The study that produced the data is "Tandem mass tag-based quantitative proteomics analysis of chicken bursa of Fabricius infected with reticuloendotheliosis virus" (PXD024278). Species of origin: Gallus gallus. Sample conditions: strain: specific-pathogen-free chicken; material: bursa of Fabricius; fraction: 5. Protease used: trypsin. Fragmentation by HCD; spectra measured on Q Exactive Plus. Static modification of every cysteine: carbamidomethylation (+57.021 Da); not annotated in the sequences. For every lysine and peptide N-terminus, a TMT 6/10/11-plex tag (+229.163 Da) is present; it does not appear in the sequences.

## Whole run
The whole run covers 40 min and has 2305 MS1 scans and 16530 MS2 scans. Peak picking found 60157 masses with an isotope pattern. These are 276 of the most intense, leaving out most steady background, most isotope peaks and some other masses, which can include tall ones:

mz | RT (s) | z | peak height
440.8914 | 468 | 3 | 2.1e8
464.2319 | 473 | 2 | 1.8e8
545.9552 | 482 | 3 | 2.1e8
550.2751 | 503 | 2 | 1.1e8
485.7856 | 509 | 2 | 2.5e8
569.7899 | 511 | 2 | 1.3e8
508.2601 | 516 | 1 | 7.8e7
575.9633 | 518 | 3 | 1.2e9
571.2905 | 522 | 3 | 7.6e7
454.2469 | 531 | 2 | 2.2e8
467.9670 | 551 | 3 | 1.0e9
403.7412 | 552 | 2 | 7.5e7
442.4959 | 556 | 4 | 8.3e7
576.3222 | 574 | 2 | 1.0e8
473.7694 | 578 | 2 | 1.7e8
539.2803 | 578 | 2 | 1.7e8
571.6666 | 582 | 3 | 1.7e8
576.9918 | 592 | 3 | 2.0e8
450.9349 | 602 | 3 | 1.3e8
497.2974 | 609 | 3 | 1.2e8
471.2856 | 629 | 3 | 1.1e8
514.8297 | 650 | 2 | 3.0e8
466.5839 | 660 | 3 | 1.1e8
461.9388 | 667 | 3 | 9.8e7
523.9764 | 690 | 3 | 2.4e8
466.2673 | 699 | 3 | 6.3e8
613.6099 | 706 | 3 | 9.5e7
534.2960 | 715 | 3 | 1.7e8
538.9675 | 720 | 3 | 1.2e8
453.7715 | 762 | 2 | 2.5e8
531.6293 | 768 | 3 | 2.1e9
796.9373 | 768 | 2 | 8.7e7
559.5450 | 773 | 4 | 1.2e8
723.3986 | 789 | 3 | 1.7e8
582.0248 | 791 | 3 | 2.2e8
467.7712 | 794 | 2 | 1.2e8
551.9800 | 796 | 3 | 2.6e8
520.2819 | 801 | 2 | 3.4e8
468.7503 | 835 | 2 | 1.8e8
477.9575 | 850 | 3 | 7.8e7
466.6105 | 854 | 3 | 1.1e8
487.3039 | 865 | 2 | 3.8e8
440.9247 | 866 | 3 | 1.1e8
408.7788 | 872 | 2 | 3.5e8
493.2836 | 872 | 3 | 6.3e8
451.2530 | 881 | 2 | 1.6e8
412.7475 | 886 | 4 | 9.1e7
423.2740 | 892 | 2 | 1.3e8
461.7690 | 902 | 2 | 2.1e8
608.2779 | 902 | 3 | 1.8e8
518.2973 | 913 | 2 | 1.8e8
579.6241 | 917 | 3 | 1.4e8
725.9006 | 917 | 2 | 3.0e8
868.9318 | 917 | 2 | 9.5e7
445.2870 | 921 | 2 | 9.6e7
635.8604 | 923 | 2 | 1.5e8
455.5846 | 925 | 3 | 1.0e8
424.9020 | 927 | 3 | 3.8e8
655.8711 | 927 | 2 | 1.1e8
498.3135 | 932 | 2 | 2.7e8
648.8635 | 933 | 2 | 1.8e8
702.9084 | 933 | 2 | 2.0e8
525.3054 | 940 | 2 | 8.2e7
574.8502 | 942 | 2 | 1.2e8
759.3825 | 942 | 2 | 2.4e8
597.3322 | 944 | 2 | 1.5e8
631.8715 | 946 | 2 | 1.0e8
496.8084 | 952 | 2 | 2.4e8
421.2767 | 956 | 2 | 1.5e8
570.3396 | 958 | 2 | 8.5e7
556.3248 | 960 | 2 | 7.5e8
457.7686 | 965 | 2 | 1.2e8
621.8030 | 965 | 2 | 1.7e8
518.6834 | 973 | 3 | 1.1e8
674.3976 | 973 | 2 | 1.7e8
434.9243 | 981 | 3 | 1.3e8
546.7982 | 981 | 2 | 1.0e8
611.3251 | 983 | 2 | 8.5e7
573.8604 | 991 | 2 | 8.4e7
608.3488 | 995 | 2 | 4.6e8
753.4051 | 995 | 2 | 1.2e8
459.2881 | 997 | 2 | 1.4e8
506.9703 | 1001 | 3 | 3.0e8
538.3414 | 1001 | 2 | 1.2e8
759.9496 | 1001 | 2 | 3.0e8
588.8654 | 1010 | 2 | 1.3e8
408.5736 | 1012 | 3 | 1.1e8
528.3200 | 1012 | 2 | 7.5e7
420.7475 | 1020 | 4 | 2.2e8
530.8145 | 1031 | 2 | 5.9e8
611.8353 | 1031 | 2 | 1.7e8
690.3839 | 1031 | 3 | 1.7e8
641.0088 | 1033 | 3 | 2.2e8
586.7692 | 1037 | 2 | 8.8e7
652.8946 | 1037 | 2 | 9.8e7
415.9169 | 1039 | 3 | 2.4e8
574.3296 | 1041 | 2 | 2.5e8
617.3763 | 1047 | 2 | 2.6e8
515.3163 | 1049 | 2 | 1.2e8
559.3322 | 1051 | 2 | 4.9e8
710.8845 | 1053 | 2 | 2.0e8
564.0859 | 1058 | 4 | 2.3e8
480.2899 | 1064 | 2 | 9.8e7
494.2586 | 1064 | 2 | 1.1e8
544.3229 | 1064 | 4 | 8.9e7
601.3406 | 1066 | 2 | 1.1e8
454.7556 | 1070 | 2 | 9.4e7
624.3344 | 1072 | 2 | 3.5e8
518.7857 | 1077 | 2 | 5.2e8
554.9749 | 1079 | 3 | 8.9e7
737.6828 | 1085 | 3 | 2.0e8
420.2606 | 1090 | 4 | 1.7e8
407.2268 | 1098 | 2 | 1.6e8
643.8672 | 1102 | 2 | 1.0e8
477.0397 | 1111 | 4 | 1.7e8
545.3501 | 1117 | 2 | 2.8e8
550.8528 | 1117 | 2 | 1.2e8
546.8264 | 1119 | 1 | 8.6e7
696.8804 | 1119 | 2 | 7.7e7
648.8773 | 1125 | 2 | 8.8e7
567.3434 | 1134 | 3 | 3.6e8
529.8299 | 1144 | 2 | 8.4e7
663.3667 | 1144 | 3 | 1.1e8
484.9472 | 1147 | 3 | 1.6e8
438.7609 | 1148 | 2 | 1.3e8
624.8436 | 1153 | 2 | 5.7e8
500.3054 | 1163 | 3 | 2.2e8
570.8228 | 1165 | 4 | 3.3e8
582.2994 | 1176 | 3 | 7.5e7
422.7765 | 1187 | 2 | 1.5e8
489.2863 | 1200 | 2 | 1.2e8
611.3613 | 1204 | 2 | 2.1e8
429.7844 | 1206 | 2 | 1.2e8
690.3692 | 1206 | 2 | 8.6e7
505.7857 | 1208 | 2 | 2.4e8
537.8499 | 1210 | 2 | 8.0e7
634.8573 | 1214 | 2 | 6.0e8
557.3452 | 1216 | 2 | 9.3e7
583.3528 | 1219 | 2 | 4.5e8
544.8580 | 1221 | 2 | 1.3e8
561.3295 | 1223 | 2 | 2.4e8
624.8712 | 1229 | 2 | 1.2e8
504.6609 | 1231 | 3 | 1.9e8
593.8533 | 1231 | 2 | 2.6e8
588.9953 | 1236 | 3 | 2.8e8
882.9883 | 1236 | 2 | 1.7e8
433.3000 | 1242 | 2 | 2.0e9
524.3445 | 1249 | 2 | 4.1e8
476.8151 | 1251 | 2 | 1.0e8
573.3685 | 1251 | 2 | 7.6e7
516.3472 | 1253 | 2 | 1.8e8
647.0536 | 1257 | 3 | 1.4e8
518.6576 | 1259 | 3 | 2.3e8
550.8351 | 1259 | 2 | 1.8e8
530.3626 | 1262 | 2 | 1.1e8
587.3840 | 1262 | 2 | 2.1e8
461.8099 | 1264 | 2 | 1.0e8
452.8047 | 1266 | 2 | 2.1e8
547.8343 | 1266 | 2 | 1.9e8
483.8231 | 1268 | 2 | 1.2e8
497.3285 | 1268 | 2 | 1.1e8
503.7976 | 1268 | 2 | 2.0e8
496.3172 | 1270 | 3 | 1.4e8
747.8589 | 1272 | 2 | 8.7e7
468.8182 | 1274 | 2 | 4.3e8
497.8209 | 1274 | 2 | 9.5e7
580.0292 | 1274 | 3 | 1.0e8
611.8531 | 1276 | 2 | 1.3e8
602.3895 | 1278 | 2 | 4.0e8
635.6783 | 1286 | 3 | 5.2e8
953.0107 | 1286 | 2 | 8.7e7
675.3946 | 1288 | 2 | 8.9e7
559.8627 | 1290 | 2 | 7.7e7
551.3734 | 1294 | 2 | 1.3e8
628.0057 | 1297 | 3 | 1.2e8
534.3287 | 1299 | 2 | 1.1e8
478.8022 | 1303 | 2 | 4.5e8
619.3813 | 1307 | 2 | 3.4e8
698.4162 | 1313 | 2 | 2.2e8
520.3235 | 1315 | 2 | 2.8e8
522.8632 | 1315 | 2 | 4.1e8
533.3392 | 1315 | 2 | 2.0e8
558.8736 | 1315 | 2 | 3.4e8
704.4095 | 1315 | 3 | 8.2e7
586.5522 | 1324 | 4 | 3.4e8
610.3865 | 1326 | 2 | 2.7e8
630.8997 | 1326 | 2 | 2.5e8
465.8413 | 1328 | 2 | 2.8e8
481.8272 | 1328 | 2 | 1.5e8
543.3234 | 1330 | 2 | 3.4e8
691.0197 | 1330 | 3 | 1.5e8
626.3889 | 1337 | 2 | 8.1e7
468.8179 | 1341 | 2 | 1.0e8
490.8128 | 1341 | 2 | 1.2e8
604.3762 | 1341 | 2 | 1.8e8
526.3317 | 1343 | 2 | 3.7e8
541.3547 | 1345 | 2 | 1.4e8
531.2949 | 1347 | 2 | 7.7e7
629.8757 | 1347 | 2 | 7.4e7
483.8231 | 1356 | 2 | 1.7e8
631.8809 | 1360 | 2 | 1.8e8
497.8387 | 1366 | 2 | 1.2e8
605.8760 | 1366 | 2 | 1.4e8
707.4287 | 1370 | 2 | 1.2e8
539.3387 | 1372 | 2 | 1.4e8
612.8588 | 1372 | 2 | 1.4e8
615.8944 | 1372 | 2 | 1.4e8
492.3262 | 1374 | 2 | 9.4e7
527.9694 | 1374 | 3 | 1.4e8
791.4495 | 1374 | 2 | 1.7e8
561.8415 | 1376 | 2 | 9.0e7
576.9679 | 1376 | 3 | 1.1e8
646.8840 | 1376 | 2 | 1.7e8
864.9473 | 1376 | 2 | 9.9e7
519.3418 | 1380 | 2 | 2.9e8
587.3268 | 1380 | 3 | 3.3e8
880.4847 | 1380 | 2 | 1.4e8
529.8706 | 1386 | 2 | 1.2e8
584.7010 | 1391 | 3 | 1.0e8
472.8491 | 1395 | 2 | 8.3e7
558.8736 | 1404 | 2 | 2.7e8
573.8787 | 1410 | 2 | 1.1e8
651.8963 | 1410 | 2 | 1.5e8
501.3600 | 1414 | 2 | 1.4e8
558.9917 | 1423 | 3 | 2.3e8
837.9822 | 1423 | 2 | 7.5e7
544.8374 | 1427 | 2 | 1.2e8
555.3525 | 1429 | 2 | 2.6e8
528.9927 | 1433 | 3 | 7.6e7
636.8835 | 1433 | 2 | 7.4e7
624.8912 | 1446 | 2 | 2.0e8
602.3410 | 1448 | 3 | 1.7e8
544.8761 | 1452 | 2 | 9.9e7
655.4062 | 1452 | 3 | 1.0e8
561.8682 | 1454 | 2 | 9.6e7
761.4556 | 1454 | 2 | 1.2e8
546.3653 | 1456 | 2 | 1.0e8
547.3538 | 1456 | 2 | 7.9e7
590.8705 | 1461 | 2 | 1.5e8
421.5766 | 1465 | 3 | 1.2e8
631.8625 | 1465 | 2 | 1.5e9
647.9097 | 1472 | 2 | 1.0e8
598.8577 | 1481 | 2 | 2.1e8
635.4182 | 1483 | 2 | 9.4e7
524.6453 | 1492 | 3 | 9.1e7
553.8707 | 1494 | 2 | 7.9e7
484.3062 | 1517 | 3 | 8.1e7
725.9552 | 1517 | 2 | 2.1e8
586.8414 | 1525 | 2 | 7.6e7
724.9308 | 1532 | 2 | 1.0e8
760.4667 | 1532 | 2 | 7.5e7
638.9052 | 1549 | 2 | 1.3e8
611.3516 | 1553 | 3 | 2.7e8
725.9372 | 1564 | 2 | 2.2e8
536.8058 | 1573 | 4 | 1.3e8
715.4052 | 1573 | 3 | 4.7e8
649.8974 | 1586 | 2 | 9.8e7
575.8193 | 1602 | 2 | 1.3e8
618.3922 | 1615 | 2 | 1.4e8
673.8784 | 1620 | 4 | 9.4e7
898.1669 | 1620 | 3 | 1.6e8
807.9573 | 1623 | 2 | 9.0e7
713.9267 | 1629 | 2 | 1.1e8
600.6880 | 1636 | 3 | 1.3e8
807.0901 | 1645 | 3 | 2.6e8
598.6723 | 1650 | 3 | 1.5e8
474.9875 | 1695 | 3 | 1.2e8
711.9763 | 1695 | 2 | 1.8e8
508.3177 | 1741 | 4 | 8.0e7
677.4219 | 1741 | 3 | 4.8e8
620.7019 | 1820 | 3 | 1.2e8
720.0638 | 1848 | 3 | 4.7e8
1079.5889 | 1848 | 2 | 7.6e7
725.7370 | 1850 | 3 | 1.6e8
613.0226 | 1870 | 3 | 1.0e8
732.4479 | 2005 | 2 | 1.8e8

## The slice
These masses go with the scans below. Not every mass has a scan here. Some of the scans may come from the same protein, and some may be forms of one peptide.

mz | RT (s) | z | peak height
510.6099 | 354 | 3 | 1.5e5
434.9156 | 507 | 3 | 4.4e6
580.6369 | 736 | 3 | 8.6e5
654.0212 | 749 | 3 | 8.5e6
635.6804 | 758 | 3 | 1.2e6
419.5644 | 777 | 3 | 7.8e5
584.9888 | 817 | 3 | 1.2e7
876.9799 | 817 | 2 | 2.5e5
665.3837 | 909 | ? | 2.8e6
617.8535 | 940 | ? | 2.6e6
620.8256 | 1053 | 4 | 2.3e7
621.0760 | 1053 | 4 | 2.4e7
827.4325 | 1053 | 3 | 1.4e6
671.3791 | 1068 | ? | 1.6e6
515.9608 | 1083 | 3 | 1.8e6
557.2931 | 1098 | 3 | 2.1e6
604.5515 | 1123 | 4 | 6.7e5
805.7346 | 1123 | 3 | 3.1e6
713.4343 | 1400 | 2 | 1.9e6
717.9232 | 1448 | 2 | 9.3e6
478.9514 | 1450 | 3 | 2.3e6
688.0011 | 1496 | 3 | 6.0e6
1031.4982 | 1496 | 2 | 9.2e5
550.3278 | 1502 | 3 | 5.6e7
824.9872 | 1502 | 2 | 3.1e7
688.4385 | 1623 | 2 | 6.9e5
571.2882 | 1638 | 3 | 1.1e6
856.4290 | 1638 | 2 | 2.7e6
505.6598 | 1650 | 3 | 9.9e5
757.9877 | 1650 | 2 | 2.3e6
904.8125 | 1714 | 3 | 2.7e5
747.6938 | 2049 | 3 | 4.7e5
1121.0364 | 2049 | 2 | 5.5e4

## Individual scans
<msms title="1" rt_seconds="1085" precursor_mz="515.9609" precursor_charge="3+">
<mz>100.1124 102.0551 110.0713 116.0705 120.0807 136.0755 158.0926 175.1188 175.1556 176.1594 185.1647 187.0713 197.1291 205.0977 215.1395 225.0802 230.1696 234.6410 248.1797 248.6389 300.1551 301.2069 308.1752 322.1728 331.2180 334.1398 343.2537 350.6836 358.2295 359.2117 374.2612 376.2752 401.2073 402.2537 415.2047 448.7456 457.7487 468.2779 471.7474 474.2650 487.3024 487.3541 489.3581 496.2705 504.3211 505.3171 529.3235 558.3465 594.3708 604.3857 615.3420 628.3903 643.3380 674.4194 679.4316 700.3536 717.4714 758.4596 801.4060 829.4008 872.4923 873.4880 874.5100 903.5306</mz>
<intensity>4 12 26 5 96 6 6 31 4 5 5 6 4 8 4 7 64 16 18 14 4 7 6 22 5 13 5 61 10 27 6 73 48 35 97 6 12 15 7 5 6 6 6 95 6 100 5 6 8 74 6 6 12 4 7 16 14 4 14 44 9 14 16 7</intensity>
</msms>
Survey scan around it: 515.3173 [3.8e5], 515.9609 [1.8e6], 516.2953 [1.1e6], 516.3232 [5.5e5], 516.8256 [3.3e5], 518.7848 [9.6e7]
Candidate: no peptide assigned

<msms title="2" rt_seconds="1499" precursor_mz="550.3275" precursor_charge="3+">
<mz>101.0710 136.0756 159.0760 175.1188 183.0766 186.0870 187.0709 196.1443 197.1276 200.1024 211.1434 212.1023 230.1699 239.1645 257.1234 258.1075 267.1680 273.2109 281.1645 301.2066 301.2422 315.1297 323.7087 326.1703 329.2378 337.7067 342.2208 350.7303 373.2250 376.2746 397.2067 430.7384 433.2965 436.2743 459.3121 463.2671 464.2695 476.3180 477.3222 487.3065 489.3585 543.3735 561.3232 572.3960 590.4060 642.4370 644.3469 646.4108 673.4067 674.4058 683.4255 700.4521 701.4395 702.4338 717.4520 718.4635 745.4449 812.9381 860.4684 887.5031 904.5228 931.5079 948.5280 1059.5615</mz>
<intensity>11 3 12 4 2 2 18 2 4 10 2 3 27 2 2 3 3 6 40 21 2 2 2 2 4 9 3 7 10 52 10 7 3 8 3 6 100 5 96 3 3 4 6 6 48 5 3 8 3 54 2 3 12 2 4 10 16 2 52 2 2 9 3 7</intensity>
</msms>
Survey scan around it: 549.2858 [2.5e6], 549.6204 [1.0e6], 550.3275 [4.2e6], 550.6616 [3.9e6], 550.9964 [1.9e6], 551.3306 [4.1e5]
Candidate: AYPLADAQLTK (99%)
From: H/ACA ribonucleoprotein complex subunit 2 (A0A8V0Y1R2)
Peak labels: y1 at 376.2746, y2 at 477.3222, y2++ at 239.1645, y3 at 590.4060, y4 at 718.4635, y6 at 904.5228, b1 at 301.2066, b2 at 464.2695, b3 at 561.3232, b4 at 674.4058, b5 at 745.4449, b6 at 860.4684, b7 at 931.5079, b8 at 1059.5615, y2-H2O at 459.3121, y3-H2O at 572.3960, y4-H2O at 700.4521, y4-NH3 at 701.4395, y4-H2O++ at 350.7303, y6-NH3 at 887.5031, a1 at 273.2109, a2 at 436.2743, a4 at 646.4108, a5 at 717.4520, int(AD-CO) at 159.0760, int(AD) at 187.0709, int(AQ) at 200.1024, int(PL) at 211.1434, int(ADA) at 258.1075, int(DAQ) at 315.1297, int(PLAD) at 397.2067, immonium Q at 101.0710, immonium Y at 136.0756, tag ion at 230.1699

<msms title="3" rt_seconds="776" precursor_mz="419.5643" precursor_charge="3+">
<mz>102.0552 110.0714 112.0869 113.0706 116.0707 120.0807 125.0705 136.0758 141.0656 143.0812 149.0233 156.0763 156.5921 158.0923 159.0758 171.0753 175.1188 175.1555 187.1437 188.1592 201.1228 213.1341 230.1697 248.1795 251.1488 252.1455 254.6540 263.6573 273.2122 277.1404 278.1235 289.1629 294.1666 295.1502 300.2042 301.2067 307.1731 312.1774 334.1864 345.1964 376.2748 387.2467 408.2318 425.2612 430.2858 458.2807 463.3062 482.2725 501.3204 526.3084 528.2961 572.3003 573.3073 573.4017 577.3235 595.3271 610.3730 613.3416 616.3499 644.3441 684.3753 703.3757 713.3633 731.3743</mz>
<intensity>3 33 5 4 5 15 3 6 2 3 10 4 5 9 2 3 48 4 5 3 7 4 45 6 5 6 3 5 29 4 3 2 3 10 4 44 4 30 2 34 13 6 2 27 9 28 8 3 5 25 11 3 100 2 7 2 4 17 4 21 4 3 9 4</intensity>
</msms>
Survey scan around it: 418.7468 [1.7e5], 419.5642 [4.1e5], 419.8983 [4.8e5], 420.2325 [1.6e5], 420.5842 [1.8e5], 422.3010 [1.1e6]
Candidate: DLDASTLHR (99%)
From: Keratin 80 (KRT80, A0A8V0ZRD8) (or a close relative)
Peak labels: y1 at 175.1188, y2 at 312.1774, y2++ at 156.5921, y3 at 425.2612, y3++ at 213.1341, y4 at 526.3084, y4++ at 263.6573, y5 at 613.3416, y5++ at 307.1731, y6 at 684.3753, b1 at 345.1964, b2 at 458.2807, b3 at 573.3073, b4 at 644.3441, b5 at 731.3743, y1-NH3 at 158.0923, y2-H2O at 294.1666, y2-NH3 at 295.1502, y3-NH3 at 408.2318, y4-H2O++ at 254.6540, y5-H2O at 595.3271, b5-H2O at 713.3633, a2 at 430.2858, a4 at 616.3499, a5 at 703.3757, int(AS-H2O) at 141.0656, int(AS) at 159.0758, int(LH) at 251.1488, immonium H at 110.0714, immonium R-NH3 at 112.0869, tag ion at 230.1697

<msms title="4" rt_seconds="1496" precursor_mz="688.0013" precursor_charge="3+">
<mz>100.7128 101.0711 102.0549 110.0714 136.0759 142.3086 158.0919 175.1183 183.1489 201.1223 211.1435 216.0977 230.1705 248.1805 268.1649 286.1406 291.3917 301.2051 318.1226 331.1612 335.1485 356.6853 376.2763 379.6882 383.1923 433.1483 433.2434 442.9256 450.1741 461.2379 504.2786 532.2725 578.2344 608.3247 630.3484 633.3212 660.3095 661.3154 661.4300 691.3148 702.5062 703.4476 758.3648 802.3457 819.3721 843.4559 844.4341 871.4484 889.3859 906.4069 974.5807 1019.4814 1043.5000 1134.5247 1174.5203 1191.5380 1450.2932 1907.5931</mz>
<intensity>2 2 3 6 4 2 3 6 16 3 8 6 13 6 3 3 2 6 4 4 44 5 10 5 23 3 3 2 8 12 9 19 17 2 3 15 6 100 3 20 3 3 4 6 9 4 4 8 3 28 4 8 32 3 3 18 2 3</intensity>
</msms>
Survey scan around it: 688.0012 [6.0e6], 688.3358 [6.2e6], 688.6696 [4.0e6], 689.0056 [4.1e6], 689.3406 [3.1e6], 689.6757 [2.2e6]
Candidate: ACAEPLGDLSQLQDCR (99%)
From: Nuclear mitotic apparatus protein (NUMA, D8MIU8)
Peak labels: y1 at 175.1183, y2 at 335.1485, y3 at 450.1741, y4 at 578.2344, y5 at 691.3148, y6 at 819.3721, y7 at 906.4069, y8 at 1019.4814, y9 at 1134.5247, y10 at 1191.5380, b1 at 301.2051, b2 at 461.2379, b3 at 532.2725, b4 at 661.3154, b5 at 758.3648, b6 at 871.4484, b8 at 1043.5000, y1-NH3 at 158.0919, y2-NH3 at 318.1226, y3-NH3 at 433.1483, y6-NH3 at 802.3457, y7-NH3 at 889.3859, y10-NH3 at 1174.5203, a2 at 433.2434, a3 at 504.2786, a4 at 633.3212, a6 at 843.4559, int(PL-CO) at 183.1489, int(LS) at 201.1223, int(PL) at 211.1435, int(SQ) at 216.0977, int(PLG) at 268.1649, int(LGD) at 286.1406, int(PLGD) at 383.1923, immonium Q at 101.0711, immonium E at 102.0549, tag ion at 230.1705

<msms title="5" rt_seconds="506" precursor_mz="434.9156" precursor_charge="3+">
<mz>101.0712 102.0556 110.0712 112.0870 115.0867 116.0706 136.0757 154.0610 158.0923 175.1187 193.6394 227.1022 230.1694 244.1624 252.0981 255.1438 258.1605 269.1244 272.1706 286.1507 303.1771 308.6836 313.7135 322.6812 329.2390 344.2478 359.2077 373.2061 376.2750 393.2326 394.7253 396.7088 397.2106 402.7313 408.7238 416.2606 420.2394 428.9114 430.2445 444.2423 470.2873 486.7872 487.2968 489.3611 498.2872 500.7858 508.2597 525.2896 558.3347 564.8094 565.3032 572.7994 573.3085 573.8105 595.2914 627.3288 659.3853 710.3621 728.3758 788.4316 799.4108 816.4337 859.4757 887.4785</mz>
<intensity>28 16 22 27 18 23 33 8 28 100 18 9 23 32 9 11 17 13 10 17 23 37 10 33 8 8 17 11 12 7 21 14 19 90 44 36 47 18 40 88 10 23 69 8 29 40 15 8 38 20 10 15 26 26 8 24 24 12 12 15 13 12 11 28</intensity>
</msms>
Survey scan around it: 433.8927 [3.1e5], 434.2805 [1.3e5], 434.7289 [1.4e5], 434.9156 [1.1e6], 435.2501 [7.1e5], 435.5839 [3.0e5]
Candidate: REETAALQR (99%)
From: Nuclear mitotic apparatus protein (NUMA, D8MIU8)
Peak labels: y1 at 175.1187, y2 at 303.1771, y3 at 416.2606, y4 at 487.2968, y5 at 558.3347, y6 at 659.3853, y7 at 788.4316, b1++ at 193.6394, b2++ at 258.1605, b3++ at 322.6812, b4++ at 373.2061, b5 at 816.4337, b5++ at 408.7238, b6 at 887.4785, b6++ at 444.2423, b7++ at 500.7858, b8++ at 564.8094, y1-NH3 at 158.0923, y2-NH3 at 286.1507, b2-NH3 at 498.2872, b3-NH3 at 627.3288, b4-NH3 at 728.3758, b5-NH3 at 799.4108, p-H2O+++ at 428.9114, immonium Q at 101.0712, immonium E at 102.0556, immonium R-NH3 at 112.0870, tag ion at 230.1694

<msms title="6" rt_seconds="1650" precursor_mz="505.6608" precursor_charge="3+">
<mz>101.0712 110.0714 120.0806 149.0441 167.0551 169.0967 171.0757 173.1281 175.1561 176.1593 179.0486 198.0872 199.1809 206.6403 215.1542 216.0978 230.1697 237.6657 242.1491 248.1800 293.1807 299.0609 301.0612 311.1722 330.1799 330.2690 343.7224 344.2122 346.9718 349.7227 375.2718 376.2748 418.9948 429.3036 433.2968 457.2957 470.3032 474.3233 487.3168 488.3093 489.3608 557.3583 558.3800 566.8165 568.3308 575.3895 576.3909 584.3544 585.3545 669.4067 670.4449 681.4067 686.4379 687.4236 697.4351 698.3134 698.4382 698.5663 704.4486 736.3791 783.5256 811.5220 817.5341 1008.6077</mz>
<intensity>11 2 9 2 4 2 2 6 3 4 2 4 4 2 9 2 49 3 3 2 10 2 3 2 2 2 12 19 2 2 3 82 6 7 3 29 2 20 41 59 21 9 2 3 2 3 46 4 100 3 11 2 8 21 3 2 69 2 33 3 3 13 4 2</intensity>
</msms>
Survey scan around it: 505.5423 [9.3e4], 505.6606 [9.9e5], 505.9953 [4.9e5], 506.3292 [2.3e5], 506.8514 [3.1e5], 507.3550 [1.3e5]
Candidate: NIQLIQSIK (99%)
From: RING-type E3 ubiquitin transferase (ZNF598, A0A8V0YZ50)
Peak labels: y1 at 376.2748, y2 at 489.3608, y3 at 576.3909, y4 at 704.4486, y5 at 817.5341, b1 at 344.2122, b2 at 457.2957, b3 at 585.3545, b4 at 698.4382, b5 at 811.5220, y3-H2O at 558.3800, y4-H2O at 686.4379, y4-NH3 at 687.4236, y4-H2O++ at 343.7224, b3-NH3 at 568.3308, b4-NH3 at 681.4067, b7-H2O at 1008.6077, a2 at 429.3036, a3 at 557.3583, a4 at 670.4449, a5 at 783.5256, int(QS-H2O) at 198.0872, int(QS) at 216.0978, int(IQ) at 242.1491, immonium Q at 101.0712, tag ion at 230.1697

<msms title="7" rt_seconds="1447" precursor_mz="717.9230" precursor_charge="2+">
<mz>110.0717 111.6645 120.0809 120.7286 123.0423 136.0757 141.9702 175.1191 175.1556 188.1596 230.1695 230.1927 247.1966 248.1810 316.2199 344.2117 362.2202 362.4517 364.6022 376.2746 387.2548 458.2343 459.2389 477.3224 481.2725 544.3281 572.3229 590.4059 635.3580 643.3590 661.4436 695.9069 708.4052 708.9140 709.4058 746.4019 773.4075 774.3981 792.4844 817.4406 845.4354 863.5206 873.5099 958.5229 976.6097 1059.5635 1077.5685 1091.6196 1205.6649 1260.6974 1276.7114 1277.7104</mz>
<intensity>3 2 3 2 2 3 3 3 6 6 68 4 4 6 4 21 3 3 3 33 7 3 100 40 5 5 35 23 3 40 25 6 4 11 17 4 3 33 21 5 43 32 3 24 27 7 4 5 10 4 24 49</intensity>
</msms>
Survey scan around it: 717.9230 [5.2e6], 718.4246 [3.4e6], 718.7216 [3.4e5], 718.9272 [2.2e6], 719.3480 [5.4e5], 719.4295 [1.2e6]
Candidate: NDIAMAITK (99%)
From: Nuclear transcription factor Y subunit gamma (NFYC, A0A8V0YZQ1)
Peak labels: y1 at 376.2746, y2 at 477.3224, y3 at 590.4059, y4 at 661.4436, y5 at 792.4844, y6 at 863.5206, y7 at 976.6097, b1 at 344.2117, b2 at 459.2389, b3 at 572.3229, b4 at 643.3590, b5 at 774.3981, b6 at 845.4354, b7 at 958.5229, b8 at 1059.5635, a1 at 316.2199, a3 at 544.3281, a5 at 746.4019, a6 at 817.4406, p-H2O++ at 708.9140, p-NH3++ at 709.4058, tag ion at 230.1695

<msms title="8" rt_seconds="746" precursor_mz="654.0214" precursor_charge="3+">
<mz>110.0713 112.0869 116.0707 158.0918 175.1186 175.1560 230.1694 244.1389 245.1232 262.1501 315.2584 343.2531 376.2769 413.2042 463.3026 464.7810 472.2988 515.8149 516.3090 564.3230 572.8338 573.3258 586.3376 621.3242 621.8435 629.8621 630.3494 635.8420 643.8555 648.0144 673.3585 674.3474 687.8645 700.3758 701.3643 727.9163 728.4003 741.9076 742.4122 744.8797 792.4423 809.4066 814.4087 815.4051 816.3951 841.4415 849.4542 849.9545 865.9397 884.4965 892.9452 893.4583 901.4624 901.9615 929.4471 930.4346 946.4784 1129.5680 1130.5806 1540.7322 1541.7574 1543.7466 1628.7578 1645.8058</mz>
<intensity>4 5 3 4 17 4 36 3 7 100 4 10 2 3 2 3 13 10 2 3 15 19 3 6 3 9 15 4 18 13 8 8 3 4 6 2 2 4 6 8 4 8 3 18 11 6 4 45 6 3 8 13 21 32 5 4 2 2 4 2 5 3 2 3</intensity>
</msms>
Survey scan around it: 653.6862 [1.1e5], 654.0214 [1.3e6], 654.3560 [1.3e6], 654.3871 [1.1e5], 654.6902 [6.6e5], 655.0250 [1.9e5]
Candidate: LENNDNKPVTN(deam)SR (99%)
From: YTH domain-containing family protein (YTHDF3, A0A8V0XFA0)
Peak labels: y1 at 175.1186, y2 at 262.1501, y6 at 674.3474, y7++ at 516.3090, y8++ at 573.3258, y10++ at 687.8645, y11++ at 744.8797, y12++ at 809.4066, b1 at 343.2531, b2 at 472.2988, b3 at 586.3376, b4 at 700.3758, b5 at 815.4051, b6 at 929.4471, b7++ at 643.8555, b9++ at 741.9076, b10++ at 792.4423, b11++ at 849.9545, b12++ at 893.4583, y1-NH3 at 158.0918, y2-H2O at 244.1389, y2-NH3 at 245.1232, y8-H2O++ at 564.3230, y9-H2O++ at 621.8435, b11-NH3++ at 841.4415, a1 at 315.2584, p-H2O+++ at 648.0144, int(PVTN(deam)) at 413.2042, immonium R-NH3 at 112.0869, tag ion at 230.1694, b9++ 13C at 742.4122

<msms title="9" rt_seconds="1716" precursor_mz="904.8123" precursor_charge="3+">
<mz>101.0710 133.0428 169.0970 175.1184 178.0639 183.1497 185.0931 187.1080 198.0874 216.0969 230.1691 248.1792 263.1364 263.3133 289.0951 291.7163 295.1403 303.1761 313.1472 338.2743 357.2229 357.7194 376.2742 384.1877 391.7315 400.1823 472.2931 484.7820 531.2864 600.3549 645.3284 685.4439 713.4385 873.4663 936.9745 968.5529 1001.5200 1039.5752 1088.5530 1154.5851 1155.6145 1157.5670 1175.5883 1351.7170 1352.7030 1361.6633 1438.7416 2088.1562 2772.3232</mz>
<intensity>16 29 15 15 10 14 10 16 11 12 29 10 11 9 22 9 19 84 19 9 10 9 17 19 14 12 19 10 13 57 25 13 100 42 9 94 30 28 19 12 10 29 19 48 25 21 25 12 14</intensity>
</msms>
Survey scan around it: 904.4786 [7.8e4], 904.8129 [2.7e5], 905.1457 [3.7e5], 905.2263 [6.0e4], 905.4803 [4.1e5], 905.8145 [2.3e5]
Candidate: IEQICQSSVSPSQAPLLNLDQR (99%)
From: Fanconi anemia protein FancA (FANCA, B3Y9I3)
Peak labels: y1 at 175.1184, y2 at 303.1761, y4 at 531.2864, y5 at 645.3284, y8 at 968.5529, y8++ at 484.7820, y9 at 1039.5752, y12 at 1351.7170, y13 at 1438.7416, b2 at 472.2931, b3 at 600.3549, b4 at 713.4385, b5 at 873.4663, b6 at 1001.5200, b7 at 1088.5530, b8 at 1175.5883, b8-H2O at 1157.5670, a4 at 685.4439, int(AP) at 169.0970, int(SP) at 185.0931, int(SV) at 187.1080, int(QS-H2O) at 198.0874, int(QS) at 216.0969, int(CQ) at 289.0951, int(PSQ-H2O) at 295.1403, int(PSQ) at 313.1472, int(PSQA) at 384.1877, int(SPSQ) at 400.1823, immonium Q at 101.0710, immonium C(cam) at 133.0428, tag ion at 230.1691

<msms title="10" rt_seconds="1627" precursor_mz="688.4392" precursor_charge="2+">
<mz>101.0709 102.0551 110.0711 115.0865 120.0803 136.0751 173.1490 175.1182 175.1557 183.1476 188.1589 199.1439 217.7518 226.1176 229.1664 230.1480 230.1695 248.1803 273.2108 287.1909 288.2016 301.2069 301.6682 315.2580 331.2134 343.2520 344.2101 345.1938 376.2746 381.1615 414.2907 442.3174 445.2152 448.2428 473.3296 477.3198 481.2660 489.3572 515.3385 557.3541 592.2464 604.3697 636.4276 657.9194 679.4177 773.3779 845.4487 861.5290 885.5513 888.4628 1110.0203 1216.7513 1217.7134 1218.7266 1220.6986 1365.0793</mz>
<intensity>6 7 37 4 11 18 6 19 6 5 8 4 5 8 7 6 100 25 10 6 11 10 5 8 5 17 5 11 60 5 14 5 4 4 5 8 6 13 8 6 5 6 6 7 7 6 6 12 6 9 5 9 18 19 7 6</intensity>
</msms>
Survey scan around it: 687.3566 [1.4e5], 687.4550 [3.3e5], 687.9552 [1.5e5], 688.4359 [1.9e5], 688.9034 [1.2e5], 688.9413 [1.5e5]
Candidate: LATPQFLK (50%); or LATPQFIK (50%)
The I/L forms fit the peaks equally well.
From: Neuronal PAS domain-containing protein 2 (NPAS2, Q5ZQU2) (or a close relative)
Peak labels for the leading candidate: y1 at 376.2746, y2 at 489.3572, y3 at 636.4276, y5 at 861.5290, b1 at 343.2520, b2 at 414.2907, b3 at 515.3385, a1 at 315.2580, immonium Q at 101.0709, immonium F at 120.0803, tag ion at 230.1695

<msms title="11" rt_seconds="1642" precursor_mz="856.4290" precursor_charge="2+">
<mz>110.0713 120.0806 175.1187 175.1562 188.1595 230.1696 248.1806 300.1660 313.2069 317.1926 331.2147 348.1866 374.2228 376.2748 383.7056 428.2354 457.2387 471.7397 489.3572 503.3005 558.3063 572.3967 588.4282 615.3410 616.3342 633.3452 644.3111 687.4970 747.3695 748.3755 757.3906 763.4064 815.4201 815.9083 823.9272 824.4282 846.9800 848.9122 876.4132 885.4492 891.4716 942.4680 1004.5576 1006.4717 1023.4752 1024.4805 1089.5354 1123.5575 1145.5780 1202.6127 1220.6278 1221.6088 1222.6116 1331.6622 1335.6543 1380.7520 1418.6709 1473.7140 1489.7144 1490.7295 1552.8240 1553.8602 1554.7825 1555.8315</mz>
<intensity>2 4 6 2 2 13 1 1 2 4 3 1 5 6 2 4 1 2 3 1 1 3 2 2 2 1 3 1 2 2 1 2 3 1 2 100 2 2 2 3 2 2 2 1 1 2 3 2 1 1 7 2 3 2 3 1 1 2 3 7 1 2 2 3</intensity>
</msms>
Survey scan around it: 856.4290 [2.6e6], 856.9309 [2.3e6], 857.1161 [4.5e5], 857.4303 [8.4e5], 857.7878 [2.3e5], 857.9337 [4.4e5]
Candidate: M(ox)DSELQGFLEAAR (90%)
From: Nuclear mitotic apparatus protein (NUMA, D8MIU8)
Peak labels: y1 at 175.1187, y3 at 317.1926, y7 at 763.4064, y8 at 891.4716, y9 at 1004.5576, y11 at 1220.6278, y12 at 1335.6543, b7 at 1006.4717, y3-NH3 at 300.1660, y11-H2O at 1202.6127, b2-CH4SO at 428.2354, b4-CH4SO at 644.3111, b5-CH4SO at 757.3906, b6-CH4SO at 885.4492, b7-CH4SO at 942.4680, b8-CH4SO at 1089.5354, b10-CH4SO at 1331.6622, p-CH4SO++ at 824.4282, immonium F at 120.0806, tag ion at 230.1696

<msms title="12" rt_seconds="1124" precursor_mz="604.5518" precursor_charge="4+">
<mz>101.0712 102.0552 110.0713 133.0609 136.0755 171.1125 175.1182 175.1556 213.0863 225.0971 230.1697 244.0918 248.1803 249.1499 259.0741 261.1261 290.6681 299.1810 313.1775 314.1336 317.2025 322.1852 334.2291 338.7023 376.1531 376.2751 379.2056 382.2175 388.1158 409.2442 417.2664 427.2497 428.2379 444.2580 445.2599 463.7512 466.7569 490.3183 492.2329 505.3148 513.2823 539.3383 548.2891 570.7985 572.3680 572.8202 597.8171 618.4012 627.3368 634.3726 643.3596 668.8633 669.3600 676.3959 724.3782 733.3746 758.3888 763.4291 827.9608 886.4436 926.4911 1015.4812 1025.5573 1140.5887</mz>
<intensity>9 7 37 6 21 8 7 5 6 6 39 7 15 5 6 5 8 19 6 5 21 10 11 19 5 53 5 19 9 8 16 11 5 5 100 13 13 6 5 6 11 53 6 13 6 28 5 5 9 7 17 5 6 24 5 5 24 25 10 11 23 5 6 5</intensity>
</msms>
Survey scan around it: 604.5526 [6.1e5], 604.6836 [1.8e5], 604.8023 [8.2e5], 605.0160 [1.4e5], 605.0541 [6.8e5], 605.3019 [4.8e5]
Candidate: SQPTDQEM(ox)LDVYSHYK (99%)
From: Acyl-CoA-binding protein (DBI, Q9PRL8)
Peak labels: y1 at 376.2751, y2 at 539.3383, y3 at 676.3959, y3++ at 338.7023, y4 at 763.4291, y4++ at 382.2175, y5 at 926.4911, y5++ at 463.7512, y6 at 1025.5573, y6++ at 513.2823, y7 at 1140.5887, y7++ at 570.7985, y8++ at 627.3368, b1 at 317.2025, b2 at 445.2599, b4 at 643.3596, b5 at 758.3888, b6 at 886.4436, b7 at 1015.4812, b2-H2O at 427.2497, b2-NH3 at 428.2379, a2 at 417.2664, int(SH) at 225.0971, int(DQ) at 244.0918, int(M(ox)L) at 261.1261, int(PTD) at 314.1336, int(M(ox)LD) at 376.1531, immonium Q at 101.0712, immonium E at 102.0552, immonium H at 110.0713, immonium Y at 136.0755, tag ion at 230.1697

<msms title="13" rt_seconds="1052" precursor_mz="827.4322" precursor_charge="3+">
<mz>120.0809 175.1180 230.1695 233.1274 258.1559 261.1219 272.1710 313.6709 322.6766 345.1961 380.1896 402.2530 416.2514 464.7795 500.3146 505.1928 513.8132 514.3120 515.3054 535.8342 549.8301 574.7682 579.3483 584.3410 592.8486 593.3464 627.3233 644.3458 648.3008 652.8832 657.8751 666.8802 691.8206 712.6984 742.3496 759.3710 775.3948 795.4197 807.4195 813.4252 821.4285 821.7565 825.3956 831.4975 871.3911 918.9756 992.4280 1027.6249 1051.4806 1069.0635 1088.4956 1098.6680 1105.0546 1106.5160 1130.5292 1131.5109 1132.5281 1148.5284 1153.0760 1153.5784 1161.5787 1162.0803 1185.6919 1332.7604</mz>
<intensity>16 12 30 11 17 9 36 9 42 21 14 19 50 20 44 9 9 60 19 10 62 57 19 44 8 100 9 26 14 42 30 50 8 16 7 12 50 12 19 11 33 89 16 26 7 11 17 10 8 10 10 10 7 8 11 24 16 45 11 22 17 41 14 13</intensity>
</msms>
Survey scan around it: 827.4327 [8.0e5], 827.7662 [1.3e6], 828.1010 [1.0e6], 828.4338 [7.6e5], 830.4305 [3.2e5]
Candidate: DKEPVASFPYEDESRPR (99%)
From: Splicing factor 45 (RBM17, A0A8V0XUL9)
Peak labels: y1 at 175.1180, y2 at 272.1710, y4 at 515.3054, y4++ at 258.1559, y5 at 644.3458, y5++ at 322.6766, y6 at 759.3710, y6++ at 380.1896, y8 at 1051.4806, y9 at 1148.5284, y9++ at 574.7682, y10++ at 648.3008, y11++ at 691.8206, y14++ at 825.3956, y16+++ at 712.6984, b1 at 345.1961, b3 at 831.4975, b3++ at 416.2514, b4++ at 464.7795, b5 at 1027.6249, b5++ at 514.3120, b6 at 1098.6680, b6++ at 549.8301, b7 at 1185.6919, b7++ at 593.3464, b8 at 1332.7604, b8++ at 666.8802, b12++ at 918.9756, b15++ at 1105.0546, b16++ at 1153.5784, y5-NH3 at 627.3233, y5-H2O++ at 313.6709, y6-NH3 at 742.3496, y7-NH3 at 871.3911, y9-H2O at 1130.5292, y9-NH3 at 1131.5109, b7-H2O++ at 584.3410, b8-H2O++ at 657.8751, p-H2O+++ at 821.4285, p-NH3+++ at 821.7565, int(PY-CO) at 233.1274, int(PY) at 261.1219, int(PYED) at 505.1928, immonium F at 120.0809, tag ion at 230.1695

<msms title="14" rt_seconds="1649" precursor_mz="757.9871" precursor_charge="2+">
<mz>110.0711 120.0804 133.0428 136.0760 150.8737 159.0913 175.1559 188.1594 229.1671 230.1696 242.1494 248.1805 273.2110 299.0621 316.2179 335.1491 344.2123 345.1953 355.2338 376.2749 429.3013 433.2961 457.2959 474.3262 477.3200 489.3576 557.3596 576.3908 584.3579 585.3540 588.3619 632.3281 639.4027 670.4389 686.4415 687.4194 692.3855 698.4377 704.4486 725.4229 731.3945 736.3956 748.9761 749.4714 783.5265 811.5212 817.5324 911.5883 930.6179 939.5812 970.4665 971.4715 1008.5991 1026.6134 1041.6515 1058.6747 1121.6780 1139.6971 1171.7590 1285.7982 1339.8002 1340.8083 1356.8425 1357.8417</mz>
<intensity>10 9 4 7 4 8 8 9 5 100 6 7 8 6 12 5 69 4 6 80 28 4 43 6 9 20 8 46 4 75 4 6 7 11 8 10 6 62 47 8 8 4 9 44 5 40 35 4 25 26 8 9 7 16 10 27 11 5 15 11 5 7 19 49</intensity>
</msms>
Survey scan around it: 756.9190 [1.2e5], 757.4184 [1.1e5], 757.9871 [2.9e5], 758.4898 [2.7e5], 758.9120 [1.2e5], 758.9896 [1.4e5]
The same neutral mass as scan 6, at another charge and at about the same time. Shared peaks include scan 6's b3, b4, b5, y1, y2, y3, y4 and y5.
Candidate: NIQLIQSIK (99%)
From: RING-type E3 ubiquitin transferase (ZNF598, A0A8V0YZ50)
Peak labels: y1 at 376.2749, y2 at 489.3576, y3 at 576.3908, y4 at 704.4486, y5 at 817.5324, y6 at 930.6179, y7 at 1058.6747, y8 at 1171.7590, b1 at 344.2123, b2 at 457.2959, b3 at 585.3540, b4 at 698.4377, b5 at 811.5212, b6 at 939.5812, b7 at 1026.6134, b8 at 1139.6971, y4-H2O at 686.4415, y4-NH3 at 687.4194, y7-NH3 at 1041.6515, b7-H2O at 1008.5991, b8-H2O at 1121.6780, a1 at 316.2179, a2 at 429.3013, a3 at 557.3596, a4 at 670.4389, a5 at 783.5265, a6 at 911.5883, p-H2O++ at 748.9761, p-NH3++ at 749.4714, int(IQ) at 242.1494, int(IQL) at 355.2338, tag ion at 230.1696

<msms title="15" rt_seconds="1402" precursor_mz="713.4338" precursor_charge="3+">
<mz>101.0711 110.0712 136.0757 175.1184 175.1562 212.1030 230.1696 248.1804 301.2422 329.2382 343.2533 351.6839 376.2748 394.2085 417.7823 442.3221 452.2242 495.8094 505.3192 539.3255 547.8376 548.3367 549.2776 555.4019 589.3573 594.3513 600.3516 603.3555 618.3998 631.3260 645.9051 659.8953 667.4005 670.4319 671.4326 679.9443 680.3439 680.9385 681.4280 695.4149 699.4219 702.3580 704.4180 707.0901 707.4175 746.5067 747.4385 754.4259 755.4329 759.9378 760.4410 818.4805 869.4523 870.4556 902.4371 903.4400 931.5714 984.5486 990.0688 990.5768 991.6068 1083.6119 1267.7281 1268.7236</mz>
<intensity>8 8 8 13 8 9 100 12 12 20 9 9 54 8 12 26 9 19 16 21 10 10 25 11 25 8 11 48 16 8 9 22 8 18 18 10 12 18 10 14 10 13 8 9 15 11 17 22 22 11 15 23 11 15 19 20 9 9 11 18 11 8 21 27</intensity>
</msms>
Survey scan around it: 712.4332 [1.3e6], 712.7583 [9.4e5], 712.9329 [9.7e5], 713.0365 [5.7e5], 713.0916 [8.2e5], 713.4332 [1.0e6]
Candidate: KQFQSQLAELEK picked at isotope +2 (90%)
From: Outer dense fiber protein 2 (ODF2, Q5ZKK5)
Peak labels: y1 at 376.2748, y2 at 505.3192, y3 at 618.3998, y4 at 747.4385, y5 at 818.4805, y6 at 931.5714, b4++ at 495.8094, b5++ at 539.3255, b6++ at 603.3555, b7++ at 659.8953, b8++ at 695.4149, b9++ at 759.9378, b6-H2O++ at 594.3513, p-NH3+++ at 707.0901, immonium Q at 101.0711, tag ion at 230.1696, b9++ 13C at 760.4410

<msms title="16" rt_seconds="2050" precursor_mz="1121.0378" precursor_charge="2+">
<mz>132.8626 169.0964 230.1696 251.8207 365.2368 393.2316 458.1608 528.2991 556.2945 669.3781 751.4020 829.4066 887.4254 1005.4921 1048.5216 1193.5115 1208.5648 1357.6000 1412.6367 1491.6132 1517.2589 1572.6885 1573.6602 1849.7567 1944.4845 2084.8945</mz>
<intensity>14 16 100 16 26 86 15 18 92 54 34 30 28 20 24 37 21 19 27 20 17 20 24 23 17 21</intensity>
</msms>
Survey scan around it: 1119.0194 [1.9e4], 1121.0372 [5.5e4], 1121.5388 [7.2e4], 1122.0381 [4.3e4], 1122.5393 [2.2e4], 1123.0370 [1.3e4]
Candidate: YYLCGFCPAELFTNTR (90%)
From: LUC7 like 3 pre-mRNA splicing factor (LUC7L3, A0A1D5P7P5)
Peak labels: y6 at 751.4020, y9 at 1048.5216, y10 at 1208.5648, y12 at 1412.6367, y13 at 1572.6885, b1 at 393.2316, b2 at 556.2945, b3 at 669.3781, b4 at 829.4066, b7 at 1193.5115, a1 at 365.2368, a2 at 528.2991, int(PA) at 169.0964, tag ion at 230.1696

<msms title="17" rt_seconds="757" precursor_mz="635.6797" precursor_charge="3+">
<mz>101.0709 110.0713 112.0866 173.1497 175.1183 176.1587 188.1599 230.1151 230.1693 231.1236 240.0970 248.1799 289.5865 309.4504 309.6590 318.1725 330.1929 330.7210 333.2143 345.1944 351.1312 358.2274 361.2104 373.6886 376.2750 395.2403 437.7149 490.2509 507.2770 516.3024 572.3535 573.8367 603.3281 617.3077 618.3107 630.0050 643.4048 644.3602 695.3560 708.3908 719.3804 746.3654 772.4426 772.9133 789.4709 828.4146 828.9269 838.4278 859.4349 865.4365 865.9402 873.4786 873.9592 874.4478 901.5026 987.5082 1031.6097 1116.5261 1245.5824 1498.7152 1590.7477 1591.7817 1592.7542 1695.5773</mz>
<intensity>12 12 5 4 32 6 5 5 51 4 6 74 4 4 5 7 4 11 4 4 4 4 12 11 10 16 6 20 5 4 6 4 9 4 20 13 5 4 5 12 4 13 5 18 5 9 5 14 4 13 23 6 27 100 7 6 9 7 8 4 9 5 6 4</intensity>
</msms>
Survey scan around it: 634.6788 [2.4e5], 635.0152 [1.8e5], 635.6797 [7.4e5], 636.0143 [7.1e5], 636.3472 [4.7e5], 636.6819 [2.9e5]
Candidate: MEQQQLEEQKR (99%)
From: Proliferation-associated SNF2-like protein (HELLS, A0A8V0ZLT5)
Peak labels: y1 at 175.1183, y3++ at 330.7210, y4 at 789.4709, y4++ at 395.2403, y6 at 1031.6097, y6++ at 516.3024, y8++ at 644.3602, y9++ at 708.3908, y10++ at 772.9133, b1 at 361.2104, b2 at 490.2509, b3 at 618.3107, b4 at 746.3654, b6 at 987.5082, b8 at 1245.5824, y3-NH3 at 643.4048, y4-NH3 at 772.4426, a1 at 333.2143, p-NH3+++ at 630.0050, immonium Q at 101.0709, immonium R-NH3 at 112.0866, tag ion at 230.1693

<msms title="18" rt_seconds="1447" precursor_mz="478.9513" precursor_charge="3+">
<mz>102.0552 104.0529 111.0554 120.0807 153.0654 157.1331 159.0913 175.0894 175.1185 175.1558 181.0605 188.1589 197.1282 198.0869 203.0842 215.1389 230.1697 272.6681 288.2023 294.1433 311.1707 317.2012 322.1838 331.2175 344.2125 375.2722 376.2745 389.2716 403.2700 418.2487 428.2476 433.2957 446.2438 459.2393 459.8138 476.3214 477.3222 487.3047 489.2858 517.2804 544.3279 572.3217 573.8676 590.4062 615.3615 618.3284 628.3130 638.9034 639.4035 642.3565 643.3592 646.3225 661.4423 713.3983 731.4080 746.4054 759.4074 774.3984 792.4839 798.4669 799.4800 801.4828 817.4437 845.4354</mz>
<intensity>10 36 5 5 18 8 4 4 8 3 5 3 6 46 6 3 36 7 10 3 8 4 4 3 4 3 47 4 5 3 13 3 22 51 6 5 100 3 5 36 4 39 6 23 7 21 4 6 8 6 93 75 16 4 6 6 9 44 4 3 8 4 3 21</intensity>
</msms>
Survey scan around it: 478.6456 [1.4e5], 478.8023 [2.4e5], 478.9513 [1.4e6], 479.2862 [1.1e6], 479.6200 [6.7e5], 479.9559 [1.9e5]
The same neutral mass as scan 7, at another charge and at about the same time. Recurring here: scan 7's b4, b5, b6, y1, y2, y3, y4 and y5.
Candidate: NDIAMAITK (99%)
From: Nuclear transcription factor Y subunit gamma (NFYC, A0A8V0YZQ1)
Peak labels: y1 at 376.2745, y2 at 477.3222, y3 at 590.4062, y4 at 661.4423, y5 at 792.4839, b1 at 344.2125, b2 at 459.2393, b3 at 572.3217, b4 at 643.3592, b5 at 774.3984, b6 at 845.4354, a3 at 544.3279, a4 at 615.3615, a5 at 746.4054, a6 at 817.4437, int(AM-CO) at 175.0894, int(IT-H2O) at 197.1282, int(AM) at 203.0842, int(IT) at 215.1389, immonium M at 104.0529, tag ion at 230.1697

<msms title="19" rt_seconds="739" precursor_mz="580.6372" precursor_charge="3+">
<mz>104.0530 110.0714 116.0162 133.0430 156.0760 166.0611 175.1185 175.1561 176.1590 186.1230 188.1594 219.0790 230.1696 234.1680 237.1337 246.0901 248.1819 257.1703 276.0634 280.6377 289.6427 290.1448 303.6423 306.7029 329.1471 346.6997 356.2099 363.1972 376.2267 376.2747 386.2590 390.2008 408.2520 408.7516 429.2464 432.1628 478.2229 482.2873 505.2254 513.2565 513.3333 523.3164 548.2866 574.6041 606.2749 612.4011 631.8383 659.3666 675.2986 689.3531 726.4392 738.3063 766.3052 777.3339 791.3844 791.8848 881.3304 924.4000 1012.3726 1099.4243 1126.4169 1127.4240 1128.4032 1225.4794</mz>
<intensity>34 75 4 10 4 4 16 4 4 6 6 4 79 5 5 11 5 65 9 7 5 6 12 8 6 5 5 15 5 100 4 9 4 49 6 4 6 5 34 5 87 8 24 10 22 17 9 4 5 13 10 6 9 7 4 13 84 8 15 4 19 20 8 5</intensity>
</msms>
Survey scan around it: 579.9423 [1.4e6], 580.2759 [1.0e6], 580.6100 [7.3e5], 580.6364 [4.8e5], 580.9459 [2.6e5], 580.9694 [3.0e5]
Candidate: KNDFPSDDTSR (90%)
From: Holliday junction recognition protein (HJURP, A0A8V0XIP6)
Peak labels: y1 at 175.1185, y3 at 363.1972, y4 at 478.2229, y7 at 777.3339, y8 at 924.4000, b3++ at 408.7516, b4++ at 482.2873, b7++ at 631.8383, b8++ at 689.3531, tag ion at 230.1696
Likely co-fragmented peptide: CDTCDMNVHK, charge 3, m/z 579.94; its peaks: y1 at 376.2747, b2 at 505.2254, y2 at 513.3333, b3 at 606.2749, y3 at 612.4011, y4 at 726.4392, b4 at 766.3052, b5 at 881.3304, b6 at 1012.3726, b7 at 1126.4169, b8 at 1225.4794

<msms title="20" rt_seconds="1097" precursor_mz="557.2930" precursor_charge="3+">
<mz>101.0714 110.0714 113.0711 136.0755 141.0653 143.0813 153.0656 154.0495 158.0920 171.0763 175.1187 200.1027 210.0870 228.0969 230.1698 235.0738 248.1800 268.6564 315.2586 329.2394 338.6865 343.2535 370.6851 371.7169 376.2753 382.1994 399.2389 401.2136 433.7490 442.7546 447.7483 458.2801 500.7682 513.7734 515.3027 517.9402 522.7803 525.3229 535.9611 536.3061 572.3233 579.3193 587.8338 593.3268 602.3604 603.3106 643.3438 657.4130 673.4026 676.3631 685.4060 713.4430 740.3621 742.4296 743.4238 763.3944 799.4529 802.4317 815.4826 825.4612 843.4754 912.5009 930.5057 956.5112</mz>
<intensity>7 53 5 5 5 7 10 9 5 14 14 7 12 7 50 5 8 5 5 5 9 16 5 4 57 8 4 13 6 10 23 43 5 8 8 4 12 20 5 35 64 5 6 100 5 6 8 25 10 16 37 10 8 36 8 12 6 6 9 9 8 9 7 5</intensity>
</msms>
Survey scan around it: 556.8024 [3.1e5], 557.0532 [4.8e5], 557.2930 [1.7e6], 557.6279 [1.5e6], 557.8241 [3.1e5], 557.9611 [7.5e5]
Candidate: LN(deam)GGLGTSM(ox)GCK (99%)
From: UTP--glucose-1-phosphate uridylyltransferase (UGP2, A0A1D5P0A1)
Peak labels: y1 at 376.2753, y2 at 536.3061, y2++ at 268.6564, y3 at 593.3268, y4 at 740.3621, y4++ at 370.6851, b1 at 343.2535, b2 at 458.2801, b3 at 515.3027, b4 at 572.3233, b5 at 685.4060, b6 at 742.4296, b7 at 843.4754, b8 at 930.5057, y4-CH4SO at 676.3631, y4-CH4SO++ at 338.6865, y5-CH4SO at 763.3944, b7-H2O at 825.4612, b8-H2O at 912.5009, a1 at 315.2586, a5 at 657.4130, a7 at 815.4826, p-CH4SO+++ at 535.9611, int(SM(ox)) at 235.0738, tag ion at 230.1698

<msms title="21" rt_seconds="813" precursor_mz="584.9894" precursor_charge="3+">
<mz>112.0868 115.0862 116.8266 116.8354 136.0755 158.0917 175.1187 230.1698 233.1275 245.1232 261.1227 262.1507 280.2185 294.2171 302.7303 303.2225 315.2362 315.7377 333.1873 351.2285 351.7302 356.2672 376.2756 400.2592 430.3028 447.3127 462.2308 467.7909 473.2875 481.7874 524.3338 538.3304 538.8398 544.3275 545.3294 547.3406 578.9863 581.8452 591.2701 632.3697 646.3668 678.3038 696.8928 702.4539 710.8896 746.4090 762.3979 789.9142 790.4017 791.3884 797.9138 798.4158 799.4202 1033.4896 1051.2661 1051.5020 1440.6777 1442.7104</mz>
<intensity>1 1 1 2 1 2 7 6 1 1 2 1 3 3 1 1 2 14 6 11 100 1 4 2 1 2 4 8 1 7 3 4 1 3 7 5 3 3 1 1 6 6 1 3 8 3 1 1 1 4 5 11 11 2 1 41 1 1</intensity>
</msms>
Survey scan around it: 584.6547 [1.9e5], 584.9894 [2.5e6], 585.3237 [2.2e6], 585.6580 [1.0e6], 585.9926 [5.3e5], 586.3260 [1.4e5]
Candidate: KDPYISEEASR (99%)
From: Zona occludens protein 1 (TJP1, A0A8V1A0B4)
Peak labels: y1 at 175.1187, y2 at 262.1507, y3 at 333.1873, y4 at 462.2308, y5 at 591.2701, y6 at 678.3038, y7 at 791.3884, y9 at 1051.5020, b1++ at 294.2171, b2 at 702.4539, b2++ at 351.7302, b3++ at 400.2592, b4++ at 481.7874, b5++ at 538.3304, b6++ at 581.8452, b7++ at 646.3668, b8++ at 710.8896, b9++ at 746.4090, y1-NH3 at 158.0917, y2-NH3 at 245.1232, y9-H2O at 1033.4896, p-H2O+++ at 578.9863, int(PY-CO) at 233.1275, int(PY) at 261.1227, immonium R-NH3 at 112.0868, immonium Y at 136.0755, tag ion at 230.1698

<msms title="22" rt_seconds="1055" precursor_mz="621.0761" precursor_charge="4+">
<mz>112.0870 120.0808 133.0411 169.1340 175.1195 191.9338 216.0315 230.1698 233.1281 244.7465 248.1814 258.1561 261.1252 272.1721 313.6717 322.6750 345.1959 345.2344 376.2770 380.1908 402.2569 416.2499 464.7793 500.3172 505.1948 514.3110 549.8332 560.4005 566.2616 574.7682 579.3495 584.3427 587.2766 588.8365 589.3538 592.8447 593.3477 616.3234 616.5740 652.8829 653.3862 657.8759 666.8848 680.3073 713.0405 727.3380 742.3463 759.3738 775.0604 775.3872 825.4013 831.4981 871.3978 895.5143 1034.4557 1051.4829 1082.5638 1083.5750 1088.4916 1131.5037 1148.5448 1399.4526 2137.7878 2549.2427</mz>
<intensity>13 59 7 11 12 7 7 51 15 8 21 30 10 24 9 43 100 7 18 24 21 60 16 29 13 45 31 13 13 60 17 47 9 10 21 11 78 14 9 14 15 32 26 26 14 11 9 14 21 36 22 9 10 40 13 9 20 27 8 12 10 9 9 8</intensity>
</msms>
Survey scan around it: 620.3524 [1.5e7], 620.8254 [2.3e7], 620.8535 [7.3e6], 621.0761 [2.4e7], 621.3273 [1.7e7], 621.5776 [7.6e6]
Candidate: DKEPVASFPYEDESRPR picked at isotope +1 (99%)
From: Splicing factor 45 (RBM17, A0A8V0XUL9)
Peak labels: y1 at 175.1195, y2 at 272.1721, y4++ at 258.1561, y5++ at 322.6750, y6 at 759.3738, y6++ at 380.1908, y8 at 1051.4829, y9 at 1148.5448, y9++ at 574.7682, y12++ at 727.3380, y14++ at 825.4013, b1 at 345.1959, b3 at 831.4981, b3++ at 416.2499, b4++ at 464.7793, b5++ at 514.3110, b6++ at 549.8332, b7++ at 593.3477, b8++ at 666.8848, y5-H2O++ at 313.6717, y6-NH3 at 742.3463, y7-NH3 at 871.3978, y8-NH3 at 1034.4557, y9-NH3 at 1131.5037, y9-NH3++ at 566.2616, b7-H2O++ at 584.3427, b8-H2O++ at 657.8759, p-H2O++++ at 616.3234, p-NH3++++ at 616.5740, int(PY-CO) at 233.1281, int(PY) at 261.1252, int(PYED) at 505.1948, immonium R-NH3 at 112.0870, immonium F at 120.0808, tag ion at 230.1698

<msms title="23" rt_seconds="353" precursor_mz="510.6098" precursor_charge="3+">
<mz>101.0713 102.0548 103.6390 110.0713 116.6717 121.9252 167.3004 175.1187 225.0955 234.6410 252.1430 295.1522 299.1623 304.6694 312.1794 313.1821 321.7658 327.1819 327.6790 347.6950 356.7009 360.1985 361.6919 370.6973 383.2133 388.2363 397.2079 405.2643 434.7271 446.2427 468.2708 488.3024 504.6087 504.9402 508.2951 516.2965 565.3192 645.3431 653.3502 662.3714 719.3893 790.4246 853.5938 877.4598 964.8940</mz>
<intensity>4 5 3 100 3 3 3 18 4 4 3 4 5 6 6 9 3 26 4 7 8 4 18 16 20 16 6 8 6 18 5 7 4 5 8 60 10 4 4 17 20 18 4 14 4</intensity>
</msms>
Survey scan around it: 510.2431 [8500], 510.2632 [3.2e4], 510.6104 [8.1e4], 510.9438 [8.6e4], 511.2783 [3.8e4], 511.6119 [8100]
Candidate: SAQHSAGPGPVHR (99%)
From: Macrophage-capping protein (CAPG, A0A8V0ZG34)
Peak labels: y1 at 175.1187, y2 at 312.1794, y4 at 508.2951, y5 at 565.3192, y6 at 662.3714, y7 at 719.3893, y7++ at 360.1985, y8 at 790.4246, y9 at 877.4598, b2 at 388.2363, b3 at 516.2965, b4 at 653.3502, b4++ at 327.1819, b5++ at 370.6973, b7++ at 434.7271, y2-NH3 at 295.1522, y6-NH3 at 645.3431, b5-H2O++ at 361.6919, b6-H2O++ at 397.2079, a3 at 488.3024, p-H2O+++ at 504.6087, p-NH3+++ at 504.9402, int(HS) at 225.0955, immonium Q at 101.0713, immonium H at 110.0713

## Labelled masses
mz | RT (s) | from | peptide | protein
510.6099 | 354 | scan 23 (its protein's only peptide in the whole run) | SAQHSAGPGPVHR | CAPG (rests on one peptide)
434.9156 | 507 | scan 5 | REETAALQR | NUMA
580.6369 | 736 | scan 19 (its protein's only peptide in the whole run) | KNDFPSDDTSR | HJURP (rests on one peptide)
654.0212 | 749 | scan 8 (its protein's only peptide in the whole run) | LENNDNKPVTN(deam)SR | YTHDF3 (rests on one peptide)
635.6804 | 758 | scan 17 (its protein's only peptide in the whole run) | MEQQQLEEQKR | HELLS (rests on one peptide)
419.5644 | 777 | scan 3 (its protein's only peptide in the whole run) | DLDASTLHR | KRT80 (or a close relative) (rests on one peptide)
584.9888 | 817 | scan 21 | KDPYISEEASR | TJP1
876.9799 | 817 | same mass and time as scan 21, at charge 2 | KDPYISEEASR | TJP1
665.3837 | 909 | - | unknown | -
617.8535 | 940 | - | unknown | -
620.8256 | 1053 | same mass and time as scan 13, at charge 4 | DKEPVASFPYEDESRPR | RBM17
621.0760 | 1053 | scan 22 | DKEPVASFPYEDESRPR picked at isotope +1 | RBM17
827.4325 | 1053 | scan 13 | DKEPVASFPYEDESRPR | RBM17
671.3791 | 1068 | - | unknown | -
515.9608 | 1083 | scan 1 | unknown | -
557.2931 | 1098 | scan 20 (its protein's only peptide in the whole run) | LN(deam)GGLGTSM(ox)GCK | UGP2 (rests on one peptide)
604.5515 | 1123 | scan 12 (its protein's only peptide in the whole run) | SQPTDQEM(ox)LDVYSHYK | DBI (rests on one peptide)
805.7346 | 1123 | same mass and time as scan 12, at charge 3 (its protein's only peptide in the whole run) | SQPTDQEM(ox)LDVYSHYK | DBI (rests on one peptide)
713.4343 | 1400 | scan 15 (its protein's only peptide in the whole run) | KQFQSQLAELEK picked at isotope +2 | ODF2 (rests on one peptide)
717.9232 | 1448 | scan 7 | NDIAMAITK | NFYC
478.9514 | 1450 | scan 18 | NDIAMAITK | NFYC
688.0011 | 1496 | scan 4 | ACAEPLGDLSQLQDCR | NUMA
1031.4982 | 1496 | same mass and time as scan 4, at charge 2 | ACAEPLGDLSQLQDCR | NUMA
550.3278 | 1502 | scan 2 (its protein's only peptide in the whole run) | AYPLADAQLTK | H/ACA ribonucleoprotein complex subunit 2 (A0A8V0Y1R2) (rests on one peptide)
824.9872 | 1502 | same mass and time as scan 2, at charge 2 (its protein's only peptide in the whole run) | AYPLADAQLTK | H/ACA ribonucleoprotein complex subunit 2 (A0A8V0Y1R2) (rests on one peptide)
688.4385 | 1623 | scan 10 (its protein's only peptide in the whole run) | LATPQFLK (I or L uncertain) | NPAS2 (or a close relative) (rests on one peptide)
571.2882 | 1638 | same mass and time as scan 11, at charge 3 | M(ox)DSELQGFLEAAR | NUMA
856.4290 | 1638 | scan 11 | M(ox)DSELQGFLEAAR | NUMA
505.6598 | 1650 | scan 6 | NIQLIQSIK | ZNF598
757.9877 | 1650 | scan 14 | NIQLIQSIK | ZNF598
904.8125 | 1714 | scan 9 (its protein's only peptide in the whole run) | IEQICQSSVSPSQAPLLNLDQR | FANCA (rests on one peptide)
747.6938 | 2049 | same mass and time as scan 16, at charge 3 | YYLCGFCPAELFTNTR | LUC7L3
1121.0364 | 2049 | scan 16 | YYLCGFCPAELFTNTR | LUC7L3

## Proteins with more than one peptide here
- Scans 4, 5 and 11: 3 peptides of Nuclear mitotic apparatus protein (NUMA, D8MIU8). These scans cover residues 20-35, 782-790 and 1044-1056 of its 2141 residues.